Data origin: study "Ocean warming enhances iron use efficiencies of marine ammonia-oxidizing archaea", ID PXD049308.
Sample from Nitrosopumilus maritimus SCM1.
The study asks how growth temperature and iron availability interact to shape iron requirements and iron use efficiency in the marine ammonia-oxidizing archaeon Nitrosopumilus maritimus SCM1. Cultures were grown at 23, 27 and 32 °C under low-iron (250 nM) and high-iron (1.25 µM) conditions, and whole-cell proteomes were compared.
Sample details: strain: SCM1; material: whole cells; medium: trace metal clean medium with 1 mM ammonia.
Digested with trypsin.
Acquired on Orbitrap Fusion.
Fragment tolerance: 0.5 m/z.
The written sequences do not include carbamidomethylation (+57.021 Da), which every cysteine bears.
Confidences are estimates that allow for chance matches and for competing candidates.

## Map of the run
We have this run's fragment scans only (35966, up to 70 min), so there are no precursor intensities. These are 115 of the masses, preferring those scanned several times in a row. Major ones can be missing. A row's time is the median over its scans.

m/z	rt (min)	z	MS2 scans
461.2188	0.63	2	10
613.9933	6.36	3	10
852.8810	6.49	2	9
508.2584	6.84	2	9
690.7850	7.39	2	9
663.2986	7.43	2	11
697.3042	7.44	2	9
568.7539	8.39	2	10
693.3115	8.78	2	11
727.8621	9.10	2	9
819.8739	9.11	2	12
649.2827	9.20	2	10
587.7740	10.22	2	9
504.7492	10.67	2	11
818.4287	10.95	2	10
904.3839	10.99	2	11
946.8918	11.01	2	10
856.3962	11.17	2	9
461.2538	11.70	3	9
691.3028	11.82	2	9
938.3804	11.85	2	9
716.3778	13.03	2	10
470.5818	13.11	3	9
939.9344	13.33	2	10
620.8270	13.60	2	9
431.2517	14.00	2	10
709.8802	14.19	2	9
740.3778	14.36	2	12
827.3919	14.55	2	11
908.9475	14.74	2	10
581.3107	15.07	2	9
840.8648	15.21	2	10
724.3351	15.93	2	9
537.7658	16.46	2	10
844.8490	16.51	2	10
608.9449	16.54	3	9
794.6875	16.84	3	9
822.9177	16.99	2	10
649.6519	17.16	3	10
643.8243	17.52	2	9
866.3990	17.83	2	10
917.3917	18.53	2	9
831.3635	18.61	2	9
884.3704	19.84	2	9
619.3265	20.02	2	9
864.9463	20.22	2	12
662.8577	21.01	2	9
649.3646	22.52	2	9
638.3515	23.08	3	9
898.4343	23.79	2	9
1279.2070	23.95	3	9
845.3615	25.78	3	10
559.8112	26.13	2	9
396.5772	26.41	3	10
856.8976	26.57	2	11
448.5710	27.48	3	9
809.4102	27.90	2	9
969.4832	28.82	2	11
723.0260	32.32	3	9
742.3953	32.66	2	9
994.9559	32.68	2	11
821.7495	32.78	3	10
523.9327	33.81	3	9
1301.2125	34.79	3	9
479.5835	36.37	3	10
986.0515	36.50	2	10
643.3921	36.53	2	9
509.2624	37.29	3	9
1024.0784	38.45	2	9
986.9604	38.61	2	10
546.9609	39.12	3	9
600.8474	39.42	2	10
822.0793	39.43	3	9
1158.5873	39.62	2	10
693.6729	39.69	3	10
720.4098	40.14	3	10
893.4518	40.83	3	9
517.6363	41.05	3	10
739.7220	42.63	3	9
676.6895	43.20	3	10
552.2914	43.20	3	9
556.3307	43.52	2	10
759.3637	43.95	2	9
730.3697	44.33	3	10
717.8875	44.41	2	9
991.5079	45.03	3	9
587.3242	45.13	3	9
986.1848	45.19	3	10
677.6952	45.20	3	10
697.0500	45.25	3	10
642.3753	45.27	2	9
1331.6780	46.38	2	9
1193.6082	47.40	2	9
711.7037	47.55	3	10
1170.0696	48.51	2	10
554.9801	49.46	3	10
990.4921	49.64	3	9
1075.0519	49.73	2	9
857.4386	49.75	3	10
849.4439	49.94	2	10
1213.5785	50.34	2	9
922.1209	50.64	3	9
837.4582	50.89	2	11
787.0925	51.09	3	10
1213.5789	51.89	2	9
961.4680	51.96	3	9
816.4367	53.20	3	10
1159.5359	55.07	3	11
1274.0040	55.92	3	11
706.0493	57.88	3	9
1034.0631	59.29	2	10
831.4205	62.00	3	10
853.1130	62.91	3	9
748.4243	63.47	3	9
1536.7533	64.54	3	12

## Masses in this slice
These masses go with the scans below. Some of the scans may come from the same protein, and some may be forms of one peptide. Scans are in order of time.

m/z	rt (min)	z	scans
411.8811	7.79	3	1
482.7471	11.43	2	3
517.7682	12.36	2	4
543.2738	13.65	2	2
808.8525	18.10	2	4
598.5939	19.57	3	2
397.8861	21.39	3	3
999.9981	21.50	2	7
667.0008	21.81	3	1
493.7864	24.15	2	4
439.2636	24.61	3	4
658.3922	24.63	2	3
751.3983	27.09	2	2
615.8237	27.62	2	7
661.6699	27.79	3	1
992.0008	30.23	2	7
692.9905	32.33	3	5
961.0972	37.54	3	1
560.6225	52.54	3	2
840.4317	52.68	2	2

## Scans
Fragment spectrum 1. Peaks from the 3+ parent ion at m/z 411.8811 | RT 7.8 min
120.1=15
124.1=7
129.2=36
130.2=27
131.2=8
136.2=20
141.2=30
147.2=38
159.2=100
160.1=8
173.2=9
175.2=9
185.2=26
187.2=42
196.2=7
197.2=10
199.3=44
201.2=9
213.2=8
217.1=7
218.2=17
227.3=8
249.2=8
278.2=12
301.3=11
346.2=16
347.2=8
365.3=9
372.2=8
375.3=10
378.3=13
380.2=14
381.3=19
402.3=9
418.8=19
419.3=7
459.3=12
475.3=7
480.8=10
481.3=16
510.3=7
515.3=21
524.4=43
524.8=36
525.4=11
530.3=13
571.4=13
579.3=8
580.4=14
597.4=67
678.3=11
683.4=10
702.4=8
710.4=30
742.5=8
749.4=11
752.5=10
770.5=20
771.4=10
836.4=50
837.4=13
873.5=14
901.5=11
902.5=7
Peptide: DASGRPLTASMK
Probability: 0.99
Peak assignments: y1-H2O (129.2) | y1 (147.2) | a2 (159.2) | b2 (187.2) | y2 (278.2) | y3 (365.3) | y4-NH3 (419.3) | y9 2+ (480.8) | y10 2+ (524.4)

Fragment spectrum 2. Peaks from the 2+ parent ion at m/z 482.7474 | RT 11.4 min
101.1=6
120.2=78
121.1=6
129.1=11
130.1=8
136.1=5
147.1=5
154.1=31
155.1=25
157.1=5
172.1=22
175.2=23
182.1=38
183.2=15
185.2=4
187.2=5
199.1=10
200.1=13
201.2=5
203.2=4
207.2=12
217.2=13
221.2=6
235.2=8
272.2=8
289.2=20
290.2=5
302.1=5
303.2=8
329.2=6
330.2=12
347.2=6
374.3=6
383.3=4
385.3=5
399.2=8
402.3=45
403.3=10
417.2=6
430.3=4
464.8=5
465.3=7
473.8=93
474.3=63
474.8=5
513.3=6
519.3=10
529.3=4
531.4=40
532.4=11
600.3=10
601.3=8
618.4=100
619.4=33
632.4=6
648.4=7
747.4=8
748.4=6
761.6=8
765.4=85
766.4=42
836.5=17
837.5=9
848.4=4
Peptide: QAFSELNR
Probability: 0.99
Peak assignments: a1 (101.1) | immonium F (120.2) | y1-H2O (157.1) | a2 (172.1) | y1 (175.2) | b2-H2O (182.1) | b2 (200.1) | y2-NH3 (272.2) | y2 (289.2) | b3-H2O (329.2) | b3-NH3 (330.2) | b3 (347.2) | y6 2+ (383.3) | y3-NH3 (385.3) | y3 (402.3) | y3 isotope (403.3) | b4-NH3 (417.2) | precursor-H2O 2+ (473.8) | y4-H2O (513.3) | y4 (531.4) | y4 isotope (532.4) | y5-H2O (600.3) | y5 (618.4) | y5 isotope (619.4) | a6 (648.4) | y6-H2O (747.4) | y6 (765.4) | y6 isotope (766.4) | y7 (836.5) | y7 isotope (837.5)

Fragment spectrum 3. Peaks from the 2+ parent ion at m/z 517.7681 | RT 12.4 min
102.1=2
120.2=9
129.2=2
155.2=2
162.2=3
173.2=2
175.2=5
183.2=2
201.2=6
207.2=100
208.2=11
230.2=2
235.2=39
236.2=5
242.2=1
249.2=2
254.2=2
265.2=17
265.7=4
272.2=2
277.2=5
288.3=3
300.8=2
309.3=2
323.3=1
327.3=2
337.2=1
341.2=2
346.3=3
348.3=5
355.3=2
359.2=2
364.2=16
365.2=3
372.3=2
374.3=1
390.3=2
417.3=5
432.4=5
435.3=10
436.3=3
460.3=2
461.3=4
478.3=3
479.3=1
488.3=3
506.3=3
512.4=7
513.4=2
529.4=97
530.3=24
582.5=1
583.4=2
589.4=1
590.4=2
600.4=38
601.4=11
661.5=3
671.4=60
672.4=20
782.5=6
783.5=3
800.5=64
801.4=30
Peptide: SFEAAPGSIR
Probability: 0.99
Peak assignments: immonium F (120.2) | y1 (175.2) | a2 (207.2) | b2 (235.2) | y5 2+ (265.2) | y2 (288.3) | y6 2+ (300.8) | b3-H2O (346.3) | b3 (364.2) | b3 isotope (365.2) | b4-H2O (417.3) | y4 (432.4) | b4 (435.3) | b4 isotope (436.3) | a5 (478.3) | b5-H2O (488.3) | b5 (506.3) | y5-NH3 (512.4) | y5-NH3 isotope (513.4) | y5 (529.4) | y5 isotope (530.3) | y6 (600.4) | y6 isotope (601.4) | y7 (671.4) | y7 isotope (672.4) | y8-H2O (782.5) | y8 (800.5) | y8 isotope (801.4)

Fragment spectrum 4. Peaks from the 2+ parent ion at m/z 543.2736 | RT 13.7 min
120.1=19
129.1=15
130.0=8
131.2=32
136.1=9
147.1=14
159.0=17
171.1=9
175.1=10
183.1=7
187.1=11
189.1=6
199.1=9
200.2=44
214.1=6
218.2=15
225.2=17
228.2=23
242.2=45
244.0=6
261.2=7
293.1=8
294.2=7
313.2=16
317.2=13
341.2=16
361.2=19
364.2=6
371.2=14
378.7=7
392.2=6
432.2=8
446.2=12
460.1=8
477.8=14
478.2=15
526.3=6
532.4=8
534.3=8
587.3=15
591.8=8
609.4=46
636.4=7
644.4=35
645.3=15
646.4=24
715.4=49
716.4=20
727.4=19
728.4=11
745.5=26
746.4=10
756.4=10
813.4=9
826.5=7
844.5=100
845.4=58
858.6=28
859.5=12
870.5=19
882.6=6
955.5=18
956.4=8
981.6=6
Peptide: LQEAGPEWR
Probability: 0.99
Peak assignments: immonium W (159.0) | y1 (175.1) | a2 (214.1) | b2-NH3 (225.2) | b2 (242.2) | y2 (361.2) | b3 (371.2) | precursor-H2O 2+ (534.3) | y4 (587.3) | y5 (644.4) | y5 isotope (645.3) | y6 (715.4) | y6 isotope (716.4) | y7-H2O (826.5) | y7 (844.5) | y7 isotope (845.4) | y8-NH3 (955.5) | y8-NH3 isotope (956.4)

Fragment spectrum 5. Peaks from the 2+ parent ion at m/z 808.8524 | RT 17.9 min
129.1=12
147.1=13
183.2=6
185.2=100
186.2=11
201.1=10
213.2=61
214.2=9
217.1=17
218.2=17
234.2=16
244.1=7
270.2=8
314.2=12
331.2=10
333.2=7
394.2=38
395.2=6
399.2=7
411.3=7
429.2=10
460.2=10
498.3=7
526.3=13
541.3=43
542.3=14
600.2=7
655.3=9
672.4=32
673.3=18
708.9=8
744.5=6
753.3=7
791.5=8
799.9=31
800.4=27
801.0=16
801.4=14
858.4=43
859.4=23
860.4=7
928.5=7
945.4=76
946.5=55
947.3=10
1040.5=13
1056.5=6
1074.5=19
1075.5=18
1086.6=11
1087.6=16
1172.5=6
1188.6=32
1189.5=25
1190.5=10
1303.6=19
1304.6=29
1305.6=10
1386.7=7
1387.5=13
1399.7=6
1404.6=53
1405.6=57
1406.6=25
Peptide: LVTDNESGEMFCSK
Probability: 0.99
Peak assignments: y1-H2O (129.1) | y1 (147.1) | a2 (185.2) | b2 (213.2) | y2-NH3 (217.1) | y2 (234.2) | b3 (314.2) | y3 (394.2) | y3 isotope (395.2) | b4-H2O (411.3) | b4 (429.2) | b5-NH3 (526.3) | y4 (541.3) | y4 isotope (542.3) | b6-NH3 or y5-NH3 (655.3) | y5 or b6 (672.4) | precursor-H2O 2+ (799.9) | y6 (801.4) | y7 (858.4) | y7 isotope (859.4) | y8 (945.4) | y8 isotope (946.5) | y9-H2O (1056.5) | y9 (1074.5) | y10 (1188.6) | y10 isotope (1189.5) | y11 (1303.6) | y12-H2O (1386.7) | y12-NH3 (1387.5) | y12 (1404.6) | y12 isotope (1405.6)

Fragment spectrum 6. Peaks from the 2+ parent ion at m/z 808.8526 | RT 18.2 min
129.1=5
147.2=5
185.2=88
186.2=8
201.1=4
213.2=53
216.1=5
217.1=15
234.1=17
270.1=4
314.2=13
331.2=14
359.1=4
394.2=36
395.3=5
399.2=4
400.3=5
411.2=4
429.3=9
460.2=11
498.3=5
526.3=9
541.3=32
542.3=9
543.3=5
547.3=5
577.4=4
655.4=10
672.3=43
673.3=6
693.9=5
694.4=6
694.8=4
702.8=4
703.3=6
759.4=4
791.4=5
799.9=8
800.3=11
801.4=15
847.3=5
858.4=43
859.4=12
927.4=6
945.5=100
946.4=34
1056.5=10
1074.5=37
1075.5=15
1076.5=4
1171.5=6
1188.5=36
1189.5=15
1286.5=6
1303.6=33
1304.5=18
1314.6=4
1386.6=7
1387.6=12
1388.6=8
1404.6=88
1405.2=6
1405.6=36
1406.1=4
Same precursor as scan 5 and at about the same time. The peaks in common include that scan's y4, y6, y7, y8, y9, y10, y11 and y12.
Peptide: LVTDNESGEMFCSK
Probability: 0.99
Peak assignments: y1-H2O (129.1) | y1 (147.2) | a2 (185.2) | b2 (213.2) | y2-H2O (216.1) | y2-NH3 (217.1) | y2 (234.1) | b3 (314.2) | y3 (394.2) | y3 isotope (395.3) | b4-H2O (411.2) | b4 (429.3) | b5-NH3 (526.3) | y4 (541.3) | y4 isotope (542.3) | b5 (543.3) | b6-NH3 (655.4) | y5 or b6 (672.3) | y12-H2O 2+ (693.9) | y12 2+ (702.8) | b7 (759.4) | precursor-H2O 2+ (799.9) | y6 (801.4) | y7 (858.4) | y7 isotope (859.4) | y8 (945.5) | y8 isotope (946.4) | y9-H2O (1056.5) | y9 (1074.5) | y9 isotope (1075.5) | y10-NH3 (1171.5) | y10 (1188.5) | y10 isotope (1189.5) | y11-NH3 (1286.5) | y11 (1303.6) | y11 isotope (1304.5) | y12-H2O (1386.6) | y12-NH3 (1387.6) | y12-NH3 isotope (1388.6) | y12 (1404.6)

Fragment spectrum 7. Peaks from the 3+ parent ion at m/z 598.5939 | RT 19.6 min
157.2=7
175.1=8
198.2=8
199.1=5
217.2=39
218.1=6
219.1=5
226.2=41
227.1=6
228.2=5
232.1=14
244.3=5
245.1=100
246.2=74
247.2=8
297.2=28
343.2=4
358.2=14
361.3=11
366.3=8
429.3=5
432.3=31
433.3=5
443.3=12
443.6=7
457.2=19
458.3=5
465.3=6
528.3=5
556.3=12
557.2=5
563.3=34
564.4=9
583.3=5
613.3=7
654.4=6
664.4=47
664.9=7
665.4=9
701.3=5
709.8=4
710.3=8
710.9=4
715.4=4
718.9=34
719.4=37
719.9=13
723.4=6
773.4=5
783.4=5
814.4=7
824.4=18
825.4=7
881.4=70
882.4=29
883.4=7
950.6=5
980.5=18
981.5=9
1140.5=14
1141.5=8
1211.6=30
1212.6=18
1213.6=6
Peptide: DEIPQACVGCTMADAR
Probability: 0.99
Peak assignments: y1-H2O (157.2) | y1 (175.1) | a2 (217.2) | b2 (245.1) | y2 (246.2) | y3-H2O (343.2) | b3 (358.2) | y3 (361.3) | y4 (432.3) | y4 isotope (433.3) | b8 2+ (457.2) | y5 (563.3) | y5 isotope (564.4) | b5 (583.3) | b6 (654.4) | y6 (664.4) | y13-H2O 2+ (709.8) | y13 2+ (718.9) | b7 (814.4) | y7 (824.4) | y7 isotope (825.4) | y8 (881.4) | y8 isotope (882.4) | y9 (980.5) | y9 isotope (981.5) | y10 (1140.5) | y10 isotope (1141.5) | y11 (1211.6) | y11 isotope (1212.6)

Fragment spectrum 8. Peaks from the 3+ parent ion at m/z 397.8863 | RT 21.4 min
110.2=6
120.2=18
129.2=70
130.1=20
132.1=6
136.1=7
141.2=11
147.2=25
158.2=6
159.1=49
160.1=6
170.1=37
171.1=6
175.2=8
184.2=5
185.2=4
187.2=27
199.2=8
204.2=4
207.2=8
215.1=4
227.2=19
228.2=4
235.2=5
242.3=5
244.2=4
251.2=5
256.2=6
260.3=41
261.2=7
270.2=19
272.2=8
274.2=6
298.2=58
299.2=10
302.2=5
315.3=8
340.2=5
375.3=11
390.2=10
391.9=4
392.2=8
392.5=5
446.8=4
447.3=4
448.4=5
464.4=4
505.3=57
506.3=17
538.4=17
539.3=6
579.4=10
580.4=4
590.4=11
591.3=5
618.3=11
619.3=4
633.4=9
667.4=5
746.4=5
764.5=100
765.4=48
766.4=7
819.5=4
Peptide: IWKPEYDLK
Probability: 0.99
Peak assignments: y1-H2O (129.2) | immonium Y (136.1) | y1 (147.2) | immonium W (159.1) | y2-H2O (242.3) | y2 (260.3) | a2 (272.2) | y7 3+ (298.2) | y3 (375.3) | precursor-H2O 3+ (392.2) | y7 2+ (446.8) | y4 (538.4) | y4 isotope (539.3) | y5 (667.4) | y6-H2O (746.4) | y6 (764.5) | y6 isotope (765.4)

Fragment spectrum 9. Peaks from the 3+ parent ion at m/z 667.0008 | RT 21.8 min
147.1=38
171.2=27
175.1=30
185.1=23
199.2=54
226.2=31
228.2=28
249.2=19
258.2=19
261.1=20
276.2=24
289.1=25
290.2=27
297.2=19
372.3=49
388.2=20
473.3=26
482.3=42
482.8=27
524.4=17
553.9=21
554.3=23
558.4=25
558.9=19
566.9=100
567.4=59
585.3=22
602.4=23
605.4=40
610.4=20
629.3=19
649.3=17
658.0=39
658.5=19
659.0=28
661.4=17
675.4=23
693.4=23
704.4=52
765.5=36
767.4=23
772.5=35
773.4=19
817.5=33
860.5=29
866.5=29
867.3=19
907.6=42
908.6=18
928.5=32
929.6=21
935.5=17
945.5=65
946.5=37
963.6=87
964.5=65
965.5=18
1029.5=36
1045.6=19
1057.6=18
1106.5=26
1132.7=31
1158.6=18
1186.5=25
Peptide: VQLM[+15.9949]GGVAYTPTYETPQK
Probability: 0.99
Peak assignments: y1 (147.1) | b2 (228.2) | y2-NH3 (258.2) | y3 (372.3) | y4 (473.3) | y8 2+ (482.3) | b11-H2O 2+ (558.4) | b11 2+ (567.4) | b6-NH3 or y5-NH3 (585.3) | y5 (602.4) | precursor-H2O 3+ (661.4) | y6 (765.5) | b8 (772.5) | b8 isotope (773.4) | y7 (866.5) | y7 isotope (867.3) | b9 (935.5) | y8 (963.6) | y8 isotope (964.5)

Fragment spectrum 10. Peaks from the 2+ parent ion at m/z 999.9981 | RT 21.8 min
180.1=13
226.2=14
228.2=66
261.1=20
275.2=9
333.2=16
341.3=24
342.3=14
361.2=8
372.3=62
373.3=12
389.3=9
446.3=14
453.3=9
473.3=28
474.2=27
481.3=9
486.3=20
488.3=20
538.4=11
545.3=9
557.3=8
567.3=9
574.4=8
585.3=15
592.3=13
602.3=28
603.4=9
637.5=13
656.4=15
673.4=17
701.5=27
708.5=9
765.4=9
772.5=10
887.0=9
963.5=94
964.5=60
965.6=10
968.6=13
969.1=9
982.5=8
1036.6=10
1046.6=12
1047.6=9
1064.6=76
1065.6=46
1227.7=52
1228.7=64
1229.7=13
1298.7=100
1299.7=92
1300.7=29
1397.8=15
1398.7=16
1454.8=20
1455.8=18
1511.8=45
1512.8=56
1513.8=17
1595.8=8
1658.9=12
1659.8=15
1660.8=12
The same neutral mass as scan 9, at another charge and at about the same time. Shared peaks include that scan's b2, b8, y3, y4, y6 and y8.
Peptide: VQLM[+15.9949]GGVAYTPTYETPQK
Probability: 0.99
Peak assignments: b2 (228.2) | y2 (275.2) | b3 (341.3) | y3 (372.3) | y3 isotope (373.3) | y4 (473.3) | b4 (488.3) | b5 (545.3) | a6 (574.4) | b6-NH3 (585.3) | b6 or y5 (602.3) | a7 (673.4) | b7 (701.5) | y6 (765.4) | b8 (772.5) | y8 (963.5) | y8 isotope (964.5) | b10 (1036.6) | y9-H2O (1046.6) | y9-H2O isotope (1047.6) | y9 (1064.6) | y9 isotope (1065.6) | y10 (1227.7) | y11 (1298.7) | y11 isotope (1299.7) | y12 or b13 (1397.8) | y13 (1454.8) | y13 isotope (1455.8) | y14 (1511.8) | y15 (1658.9) | y15 isotope (1659.8)

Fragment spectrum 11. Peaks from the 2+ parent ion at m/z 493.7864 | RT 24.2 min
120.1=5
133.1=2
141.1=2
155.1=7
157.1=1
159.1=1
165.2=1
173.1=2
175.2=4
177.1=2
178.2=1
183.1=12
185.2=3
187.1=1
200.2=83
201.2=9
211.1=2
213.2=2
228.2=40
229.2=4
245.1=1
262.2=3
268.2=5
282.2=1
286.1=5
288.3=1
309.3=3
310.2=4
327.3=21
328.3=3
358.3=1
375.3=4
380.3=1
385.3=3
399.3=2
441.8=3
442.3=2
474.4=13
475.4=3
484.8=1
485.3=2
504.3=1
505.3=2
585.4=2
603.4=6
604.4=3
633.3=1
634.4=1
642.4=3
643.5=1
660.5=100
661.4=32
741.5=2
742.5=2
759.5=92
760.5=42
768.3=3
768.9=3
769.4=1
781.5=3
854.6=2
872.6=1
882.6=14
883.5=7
Peptide: NLVGEVISR
Probability: 0.99
Peak assignments: y1 (175.2) | a2 (200.2) | b2 (228.2) | y2 (262.2) | b3-H2O (309.3) | b3-NH3 (310.2) | b3 (327.3) | y3 (375.3) | y4 (474.4) | y4 isotope (475.4) | y5 (603.4) | y5 isotope (604.4) | y6-H2O (642.4) | y6 (660.5) | y6 isotope (661.4) | y7 (759.5) | y7 isotope (760.5)

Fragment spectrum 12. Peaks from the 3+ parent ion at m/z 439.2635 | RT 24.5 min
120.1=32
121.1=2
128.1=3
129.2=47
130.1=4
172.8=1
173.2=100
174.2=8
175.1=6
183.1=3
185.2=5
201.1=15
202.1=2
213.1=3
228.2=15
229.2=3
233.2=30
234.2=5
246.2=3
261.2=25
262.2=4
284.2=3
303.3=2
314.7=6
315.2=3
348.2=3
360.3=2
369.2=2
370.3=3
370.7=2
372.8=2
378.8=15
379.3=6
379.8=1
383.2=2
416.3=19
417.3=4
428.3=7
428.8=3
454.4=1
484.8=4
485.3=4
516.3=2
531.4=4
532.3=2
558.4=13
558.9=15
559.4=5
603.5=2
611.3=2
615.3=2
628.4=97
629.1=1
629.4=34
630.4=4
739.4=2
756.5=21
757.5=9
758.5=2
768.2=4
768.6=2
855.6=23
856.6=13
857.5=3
Peptide: SLFIVKPDAVAR
Probability: 0.99
Peak assignments: immonium F (120.1) | a2 (173.2) | b2-H2O (183.1) | b2 (201.1) | y2-H2O (228.2) | y2 (246.2) | y6 2+ (314.7) | b3 (348.2) | y7 2+ (378.8) | y4 (416.3) | y4 isotope (417.3) | y8 2+ (428.3) | y9 2+ (484.8) | y5 (531.4) | y10 2+ (558.4) | y6-NH3 (611.3) | y6 (628.4) | y7 (756.5) | y7 isotope (757.5) | y8 (855.6) | y8 isotope (856.6)

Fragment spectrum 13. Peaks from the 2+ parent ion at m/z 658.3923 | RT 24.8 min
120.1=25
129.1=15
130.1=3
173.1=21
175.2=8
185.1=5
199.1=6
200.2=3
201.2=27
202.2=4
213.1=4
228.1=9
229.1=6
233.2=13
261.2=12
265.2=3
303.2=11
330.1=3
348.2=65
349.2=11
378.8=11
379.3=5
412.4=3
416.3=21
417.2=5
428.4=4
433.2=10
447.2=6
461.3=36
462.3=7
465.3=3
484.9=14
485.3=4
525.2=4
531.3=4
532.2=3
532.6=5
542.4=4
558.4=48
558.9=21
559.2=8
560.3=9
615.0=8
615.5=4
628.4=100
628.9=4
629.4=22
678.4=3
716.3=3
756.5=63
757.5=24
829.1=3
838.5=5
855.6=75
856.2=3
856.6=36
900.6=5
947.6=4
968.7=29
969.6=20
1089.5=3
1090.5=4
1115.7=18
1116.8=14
Same neutral mass as scan 12, at another charge and at about the same time. Recurring here: scan 12's y5, y6, y7, y7 2+, y8, y8 2+, y9 2+ and y10 2+.
Peptide: SLFIVKPDAVAR
Probability: 0.99
Peak assignments: immonium F (120.1) | a2 (173.1) | y1 (175.2) | b2 (201.2) | y2-H2O (228.1) | b3 (348.2) | y7 2+ (378.8) | y4 (416.3) | y4 isotope (417.2) | y8 2+ (428.4) | a4 (433.2) | b4 (461.3) | b4 isotope (462.3) | y9 2+ (484.9) | y5 (531.3) | b5-H2O (542.4) | y10 2+ (558.4) | b5 (560.3) | y11 2+ (615.0) | y6 (628.4) | y7 (756.5) | y7 isotope (757.5) | y8-NH3 (838.5) | y8 (855.6) | b8 (900.6) | y9 (968.7) | y9 isotope (969.6) | y10 (1115.7) | y10 isotope (1116.8)

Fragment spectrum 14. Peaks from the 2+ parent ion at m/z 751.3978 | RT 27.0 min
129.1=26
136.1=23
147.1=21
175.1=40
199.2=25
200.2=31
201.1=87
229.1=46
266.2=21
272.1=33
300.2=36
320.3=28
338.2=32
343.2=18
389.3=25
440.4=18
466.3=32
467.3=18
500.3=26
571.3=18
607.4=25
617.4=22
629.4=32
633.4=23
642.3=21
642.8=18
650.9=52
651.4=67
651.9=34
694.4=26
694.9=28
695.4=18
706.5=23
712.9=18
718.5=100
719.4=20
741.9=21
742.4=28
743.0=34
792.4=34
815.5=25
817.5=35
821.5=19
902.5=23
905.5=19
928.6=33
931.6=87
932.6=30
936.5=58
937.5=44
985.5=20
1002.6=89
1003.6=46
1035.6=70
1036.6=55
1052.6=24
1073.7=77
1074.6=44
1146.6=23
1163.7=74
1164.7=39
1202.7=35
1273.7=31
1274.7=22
Peptide: DIAEAANVTEVTIR
Probability: 0.99
Peak assignments: y1 (175.1) | a2 (201.1) | b2 (229.1) | a3 (272.1) | b3 (300.2) | y3 (389.3) | y8 2+ (466.3) | b5 (500.3) | b6 (571.3) | y5 (617.4) | y6 (718.5) | y6 isotope (719.4) | precursor-H2O 2+ (742.4) | y7 (817.5) | y8 (931.6) | y8 isotope (932.6) | y9-NH3 (985.5) | y9 (1002.6) | y9 isotope (1003.6) | y10 (1073.7) | y10 isotope (1074.6) | y11 (1202.7) | y12 (1273.7) | y12 isotope (1274.7)

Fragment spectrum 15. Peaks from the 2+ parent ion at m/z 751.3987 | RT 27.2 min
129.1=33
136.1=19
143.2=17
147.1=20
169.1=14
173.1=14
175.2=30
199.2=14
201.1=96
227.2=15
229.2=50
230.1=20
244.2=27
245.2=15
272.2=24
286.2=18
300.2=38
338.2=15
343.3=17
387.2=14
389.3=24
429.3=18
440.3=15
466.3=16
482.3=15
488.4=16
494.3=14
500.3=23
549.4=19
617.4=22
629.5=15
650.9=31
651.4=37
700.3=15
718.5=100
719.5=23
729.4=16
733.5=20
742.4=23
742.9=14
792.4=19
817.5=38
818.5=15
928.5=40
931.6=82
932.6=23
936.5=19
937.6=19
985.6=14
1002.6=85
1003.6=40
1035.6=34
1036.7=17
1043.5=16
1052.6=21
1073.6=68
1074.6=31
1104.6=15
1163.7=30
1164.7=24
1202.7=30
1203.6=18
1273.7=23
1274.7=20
Same precursor as scan 14 and at about the same time. The peaks in common include scan 14's y6, y7, y8, y8 2+, y9, y10, y11 and y12.
Peptide: DIAEAANVTEVTIR
Probability: 0.99
Peak assignments: y1 (175.2) | a2 (201.1) | b2 (229.2) | a3 (272.2) | b3 (300.2) | y3 (389.3) | b4 (429.3) | y8 2+ (466.3) | b5-H2O (482.3) | y4 (488.4) | b5 (500.3) | y5 (617.4) | y6 (718.5) | y6 isotope (719.5) | precursor-H2O 2+ (742.4) | y7 (817.5) | y7 isotope (818.5) | y8 (931.6) | y8 isotope (932.6) | y9-NH3 (985.6) | y9 (1002.6) | y9 isotope (1003.6) | y10 (1073.6) | y10 isotope (1074.6) | y11 (1202.7) | y11 isotope (1203.6) | y12 (1273.7) | y12 isotope (1274.7)

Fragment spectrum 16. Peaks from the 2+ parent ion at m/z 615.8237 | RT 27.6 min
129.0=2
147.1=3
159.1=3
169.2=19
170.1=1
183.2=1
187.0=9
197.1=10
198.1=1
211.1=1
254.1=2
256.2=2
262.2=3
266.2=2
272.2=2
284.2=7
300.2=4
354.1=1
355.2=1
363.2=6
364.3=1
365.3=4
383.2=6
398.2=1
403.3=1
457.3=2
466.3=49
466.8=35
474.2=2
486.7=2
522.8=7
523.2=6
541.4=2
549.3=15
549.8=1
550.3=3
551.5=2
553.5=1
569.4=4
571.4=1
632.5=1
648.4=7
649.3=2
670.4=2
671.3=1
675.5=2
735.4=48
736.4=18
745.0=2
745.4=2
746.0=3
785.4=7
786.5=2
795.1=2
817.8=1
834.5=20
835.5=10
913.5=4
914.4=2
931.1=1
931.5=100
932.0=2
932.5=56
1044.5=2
Peptide: ADIPVSVWTDK
Probability: 0.99
Peak assignments: y1 (147.1) | b2-H2O (169.2) | b2 (187.0) | y2 (262.2) | b3 (300.2) | y3 (363.2) | y3 isotope (364.3) | y8 2+ (466.3) | y9 2+ (522.8) | y4 (549.3) | y5 (648.4) | y5 isotope (649.3) | y6 (735.4) | y6 isotope (736.4) | y7 (834.5) | y7 isotope (835.5) | y8-H2O (913.5) | y8-H2O isotope (914.4) | y8 (931.5) | y9 (1044.5)

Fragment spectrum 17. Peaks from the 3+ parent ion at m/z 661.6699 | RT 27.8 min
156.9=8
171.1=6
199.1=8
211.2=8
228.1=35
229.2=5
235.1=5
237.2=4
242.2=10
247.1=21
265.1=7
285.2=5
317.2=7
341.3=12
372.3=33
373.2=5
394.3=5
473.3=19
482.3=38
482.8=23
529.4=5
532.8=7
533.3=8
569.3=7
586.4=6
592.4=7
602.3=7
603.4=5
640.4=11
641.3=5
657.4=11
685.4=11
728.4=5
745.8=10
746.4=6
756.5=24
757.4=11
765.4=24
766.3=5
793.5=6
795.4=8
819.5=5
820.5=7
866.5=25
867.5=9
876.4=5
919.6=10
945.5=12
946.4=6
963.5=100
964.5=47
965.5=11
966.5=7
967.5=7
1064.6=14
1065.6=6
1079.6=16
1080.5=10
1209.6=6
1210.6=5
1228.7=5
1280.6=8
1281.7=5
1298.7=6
Against scan 9, the neutral mass is about 15.99 Da lighter. Shared peaks include scan 9's b2, y3, y4, y5, y6, y7, y8 and y8 2+. Shifted by that mass: that scan's b9 to 919.6.
Peptide: VQLMGGVAYTPTYETPQK
Probability: 0.99
Peak assignments: b2-NH3 (211.2) | b2 (228.1) | b3 (341.3) | y3 (372.3) | y3 isotope (373.2) | y4 (473.3) | y8 2+ (482.3) | b5 (529.4) | y9 2+ (532.8) | b6-NH3 (569.3) | b6 (586.4) | y5 (602.3) | a7 (657.4) | b7 (685.4) | b8 or y14 2+ (756.5) | y6 (765.4) | y6 isotope (766.3) | y7 (866.5) | y7 isotope (867.5) | b9 (919.6) | y8-H2O (945.5) | y8 (963.5) | y8 isotope (964.5) | y9 (1064.6) | y9 isotope (1065.6) | y10-H2O (1209.6) | y11-H2O (1280.6) | y11-H2O isotope (1281.7) | y11 (1298.7)

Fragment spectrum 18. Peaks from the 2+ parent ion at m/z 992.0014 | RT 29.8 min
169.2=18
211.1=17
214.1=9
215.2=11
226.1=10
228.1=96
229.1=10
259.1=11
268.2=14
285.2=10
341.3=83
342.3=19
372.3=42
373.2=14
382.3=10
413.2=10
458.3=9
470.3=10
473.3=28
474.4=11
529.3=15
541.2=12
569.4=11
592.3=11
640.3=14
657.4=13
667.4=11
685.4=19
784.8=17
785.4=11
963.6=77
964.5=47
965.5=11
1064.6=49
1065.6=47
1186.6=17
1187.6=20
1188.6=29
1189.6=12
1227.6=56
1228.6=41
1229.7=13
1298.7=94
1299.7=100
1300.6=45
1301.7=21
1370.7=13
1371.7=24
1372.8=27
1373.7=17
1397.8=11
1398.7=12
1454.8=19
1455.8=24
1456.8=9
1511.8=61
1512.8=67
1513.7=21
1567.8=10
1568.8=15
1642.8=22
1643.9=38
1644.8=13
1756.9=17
Same neutral mass as scan 17, at another charge, but 2 min later. Shared peaks include scan 17's b3, b5, b7, y3, y4, y8, y9 and y11.
Peptide: VQLMGGVAYTPTYETPQK
Probability: 0.99
Peak assignments: b2-NH3 (211.1) | b2 (228.1) | b3 (341.3) | y3 (372.3) | y3 isotope (373.2) | y4 (473.3) | y4 isotope (474.4) | b5 (529.3) | b6-NH3 (569.4) | a7 (657.4) | b7-H2O (667.4) | b7 (685.4) | y8 (963.6) | y8 isotope (964.5) | y9 (1064.6) | y10 (1227.6) | y10 isotope (1228.6) | y11 (1298.7) | y12 (1397.8) | y12 isotope (1398.7) | y13 (1454.8) | y14 (1511.8) | y14 isotope (1512.8) | y15 (1642.8)

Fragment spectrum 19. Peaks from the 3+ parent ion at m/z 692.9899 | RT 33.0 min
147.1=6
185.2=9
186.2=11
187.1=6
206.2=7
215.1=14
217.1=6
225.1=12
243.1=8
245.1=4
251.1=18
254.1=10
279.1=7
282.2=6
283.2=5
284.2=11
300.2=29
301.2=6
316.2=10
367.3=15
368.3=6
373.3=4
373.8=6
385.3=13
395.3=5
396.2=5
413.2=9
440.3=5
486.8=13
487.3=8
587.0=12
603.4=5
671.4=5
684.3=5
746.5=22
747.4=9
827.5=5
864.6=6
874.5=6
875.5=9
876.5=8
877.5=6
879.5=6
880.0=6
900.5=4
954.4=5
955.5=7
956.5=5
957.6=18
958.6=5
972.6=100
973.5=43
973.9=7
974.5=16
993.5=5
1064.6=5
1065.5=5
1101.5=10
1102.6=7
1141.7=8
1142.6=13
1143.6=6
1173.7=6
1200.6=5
Peptide: MFTFTQEQAENFYGVHK
Probability: 0.98
Peak assignments: y1 (147.1) | a2 (251.1) | b2 (279.1) | y2 (284.2) | y4 (440.3) | y5 (603.4) | y7 (864.6) | y8 (993.5) | y9 (1064.6)

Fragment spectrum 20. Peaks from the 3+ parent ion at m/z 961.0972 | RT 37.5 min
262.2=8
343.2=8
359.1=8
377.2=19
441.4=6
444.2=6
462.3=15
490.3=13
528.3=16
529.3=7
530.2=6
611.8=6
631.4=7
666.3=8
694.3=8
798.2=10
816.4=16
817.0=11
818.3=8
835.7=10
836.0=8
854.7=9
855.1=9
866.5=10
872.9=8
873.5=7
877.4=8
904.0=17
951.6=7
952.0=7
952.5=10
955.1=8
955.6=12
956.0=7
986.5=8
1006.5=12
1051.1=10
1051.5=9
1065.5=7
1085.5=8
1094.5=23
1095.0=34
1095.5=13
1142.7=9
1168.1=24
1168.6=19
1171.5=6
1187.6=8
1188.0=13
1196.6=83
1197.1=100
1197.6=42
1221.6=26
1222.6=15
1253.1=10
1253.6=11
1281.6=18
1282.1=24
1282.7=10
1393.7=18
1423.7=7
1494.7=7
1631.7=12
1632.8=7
Peptide: GDFGLGFSENIIHASDSQESFDHESR
Probability: 0.99
Peak assignments: y2 (262.2) | b4-H2O (359.1) | b4 (377.2) | a5 (462.3) | b5 (490.3) | y4 (528.3) | y21 3+ (798.2) | y14 2+ (816.4) | y22 3+ (836.0) | y23 3+ (855.1) | y15 2+ (872.9) | y7 (877.4) | y24 3+ (904.0) | y17 2+ (986.5) | y8 (1006.5) | y18 2+ (1051.1) | y19-H2O 2+ (1085.5) | y19 2+ (1094.5) | y20 2+ (1168.1) | y21-H2O 2+ (1187.6) | y21 2+ (1196.6) | y10 (1221.6) | y10 isotope (1222.6) | y22 2+ (1253.6) | y23 2+ (1281.6) | y12 (1423.7) | y13 (1494.7) | y14 (1631.7) | y14 isotope (1632.8)

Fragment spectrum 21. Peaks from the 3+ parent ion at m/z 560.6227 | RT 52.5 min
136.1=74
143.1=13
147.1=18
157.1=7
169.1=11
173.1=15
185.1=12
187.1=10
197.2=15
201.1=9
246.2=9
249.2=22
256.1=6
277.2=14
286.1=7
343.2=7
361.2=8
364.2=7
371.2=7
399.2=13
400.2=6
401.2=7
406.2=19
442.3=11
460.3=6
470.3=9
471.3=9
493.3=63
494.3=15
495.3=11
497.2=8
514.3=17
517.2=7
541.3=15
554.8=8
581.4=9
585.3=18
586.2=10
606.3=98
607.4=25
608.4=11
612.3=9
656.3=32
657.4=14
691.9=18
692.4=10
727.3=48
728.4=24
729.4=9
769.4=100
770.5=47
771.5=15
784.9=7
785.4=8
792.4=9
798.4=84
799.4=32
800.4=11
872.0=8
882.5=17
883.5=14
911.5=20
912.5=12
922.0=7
Peptide: DPMGLAAAALYLSCVK
Probability: 0.99
Peak assignments: immonium Y (136.1) | y1 (147.1) | a2 (185.1) | y2 (246.2) | b8 2+ (364.2) | b4 (401.2) | y3 (406.2) | y4 (493.3) | y4 isotope (494.3) | b5-NH3 (497.2) | b5 (514.3) | precursor-H2O 3+ (554.8) | b6 (585.3) | y5 (606.3) | y5 isotope (607.4) | b7 (656.3) | b7 isotope (657.4) | b8 (727.3) | b8 isotope (728.4) | y6 (769.4) | y6 isotope (770.5) | b9 (798.4) | b9 isotope (799.4) | y7 (882.5) | b10 (911.5) | b10 isotope (912.5)

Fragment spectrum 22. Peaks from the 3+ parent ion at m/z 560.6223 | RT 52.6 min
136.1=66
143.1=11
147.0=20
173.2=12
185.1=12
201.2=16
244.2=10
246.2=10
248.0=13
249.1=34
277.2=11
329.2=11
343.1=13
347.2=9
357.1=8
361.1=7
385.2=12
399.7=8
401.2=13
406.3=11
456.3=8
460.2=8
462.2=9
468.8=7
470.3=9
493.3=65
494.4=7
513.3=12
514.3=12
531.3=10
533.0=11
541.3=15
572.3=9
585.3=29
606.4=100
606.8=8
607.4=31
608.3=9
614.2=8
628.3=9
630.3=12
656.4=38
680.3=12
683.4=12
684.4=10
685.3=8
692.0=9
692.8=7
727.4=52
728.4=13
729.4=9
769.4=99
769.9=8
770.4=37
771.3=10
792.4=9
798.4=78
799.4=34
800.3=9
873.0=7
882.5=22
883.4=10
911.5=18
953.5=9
The same precursor as scan 21 and at about the same time. The peaks in common include scan 21's b10, y1, y2, y3, y4, y5, y6 and y7.
Peptide: DPMGLAAAALYLSCVK
Probability: 0.99
Peak assignments: immonium Y (136.1) | y1 (147.0) | a2 (185.1) | y2 (246.2) | y6 2+ (385.2) | b9 2+ (399.7) | b4 (401.2) | y3 (406.3) | b10 2+ (456.3) | y4 (493.3) | y4 isotope (494.4) | b5 (514.3) | b6 (585.3) | y5 (606.4) | b7 (656.4) | b8 (727.4) | b8 isotope (728.4) | y6 (769.4) | b9 (798.4) | b9 isotope (799.4) | y7 (882.5) | y7 isotope (883.4) | b10 (911.5) | y8 (953.5)

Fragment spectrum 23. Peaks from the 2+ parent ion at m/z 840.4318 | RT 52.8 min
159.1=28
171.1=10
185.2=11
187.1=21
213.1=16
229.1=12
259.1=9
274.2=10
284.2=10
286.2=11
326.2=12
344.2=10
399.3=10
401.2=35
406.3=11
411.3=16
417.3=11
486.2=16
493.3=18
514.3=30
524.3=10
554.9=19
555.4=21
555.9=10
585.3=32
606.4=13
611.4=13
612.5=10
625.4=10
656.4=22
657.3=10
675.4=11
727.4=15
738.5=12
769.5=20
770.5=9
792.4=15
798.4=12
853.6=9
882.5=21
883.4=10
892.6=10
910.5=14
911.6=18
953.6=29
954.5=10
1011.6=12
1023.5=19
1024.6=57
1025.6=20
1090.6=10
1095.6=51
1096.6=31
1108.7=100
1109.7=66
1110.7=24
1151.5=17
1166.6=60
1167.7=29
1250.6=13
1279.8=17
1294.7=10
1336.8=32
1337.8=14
Same neutral mass as scan 21, in a different charge state and at about the same time. The peaks in common include scan 21's b8, b9, b10, y3, y4, y5, y6 and y7.
Peptide: DPMGLAAAALYLSCVK
Probability: 0.99
Peak assignments: a2 (185.2) | b2 (213.1) | b3-H2O (326.2) | b3 (344.2) | b4 (401.2) | y3 (406.3) | a5 (486.2) | y4 (493.3) | b5 (514.3) | b6 (585.3) | y5 (606.4) | b7 (656.4) | b7 isotope (657.3) | b8 (727.4) | y6 (769.5) | y6 isotope (770.5) | b9 (798.4) | y7 (882.5) | y7 isotope (883.4) | b10 (911.6) | y8 (953.6) | y8 isotope (954.5) | y9 (1024.6) | y9 isotope (1025.6) | y10 (1095.6) | y10 isotope (1096.6) | y11 (1166.6) | y11 isotope (1167.7) | y12 (1279.8) | y13 (1336.8) | y13 isotope (1337.8)

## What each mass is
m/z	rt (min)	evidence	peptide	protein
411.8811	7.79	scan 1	DASGRPLTASMK	tfb
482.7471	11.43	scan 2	QAFSELNR	tfb
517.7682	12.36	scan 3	SFEAAPGSIR	ndk
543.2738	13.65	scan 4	LQEAGPEWR	tfb
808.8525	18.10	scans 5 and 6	LVTDNESGEMFCSK	tfb
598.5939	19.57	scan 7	DEIPQACVGCTMADAR	PEFG-CTERM sorting domain-containing protein (A9A455)
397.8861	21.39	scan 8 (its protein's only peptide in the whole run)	IWKPEYDLK	Cell division protein SepF (A9A2U5) (rests on one peptide)
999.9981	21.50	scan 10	VQLM[+15.9949]GGVAYTPTYETPQK	PEFG-CTERM sorting domain-containing protein (A9A455)
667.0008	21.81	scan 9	VQLM[+15.9949]GGVAYTPTYETPQK	PEFG-CTERM sorting domain-containing protein (A9A455)
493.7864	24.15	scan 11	NLVGEVISR	ndk
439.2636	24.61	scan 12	SLFIVKPDAVAR	ndk
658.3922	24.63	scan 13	SLFIVKPDAVAR	ndk
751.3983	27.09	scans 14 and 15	DIAEAANVTEVTIR	tfb
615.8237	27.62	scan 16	ADIPVSVWTDK	PEFG-CTERM sorting domain-containing protein (A9A455)
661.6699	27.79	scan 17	VQLMGGVAYTPTYETPQK	PEFG-CTERM sorting domain-containing protein (A9A455)
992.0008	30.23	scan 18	VQLMGGVAYTPTYETPQK	PEFG-CTERM sorting domain-containing protein (A9A455)
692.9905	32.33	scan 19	MFTFTQEQAENFYGVHK	ndk
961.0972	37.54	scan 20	GDFGLGFSENIIHASDSQESFDHESR	ndk
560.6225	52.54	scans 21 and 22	DPMGLAAAALYLSCVK	tfb
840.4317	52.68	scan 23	DPMGLAAAALYLSCVK	tfb

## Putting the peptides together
- Scans 1, 2, 4, 5, 6, 14, 15, 21, 22 and 23: 6 peptides of Transcription initiation factor IIB (tfb, A9A511). These scans cover residues 17-30, 39-47, 83-94, 119-126, 252-267 and 276-289 of its 301 residues.
- Scans 3, 11, 12, 13, 19 and 20: 5 peptides of Nucleoside diphosphate kinase (ndk, A9A2Z6). These scans cover residues 5-25, 38-54 and 94-129 of its 133 residues.
- Scans 7, 9, 10, 16, 17 and 18: 3 peptides of PEFG-CTERM sorting domain-containing protein (Nmar_0343, A9A455). These scans cover residues 27-42, 51-61 and 144-161 of its 294 residues.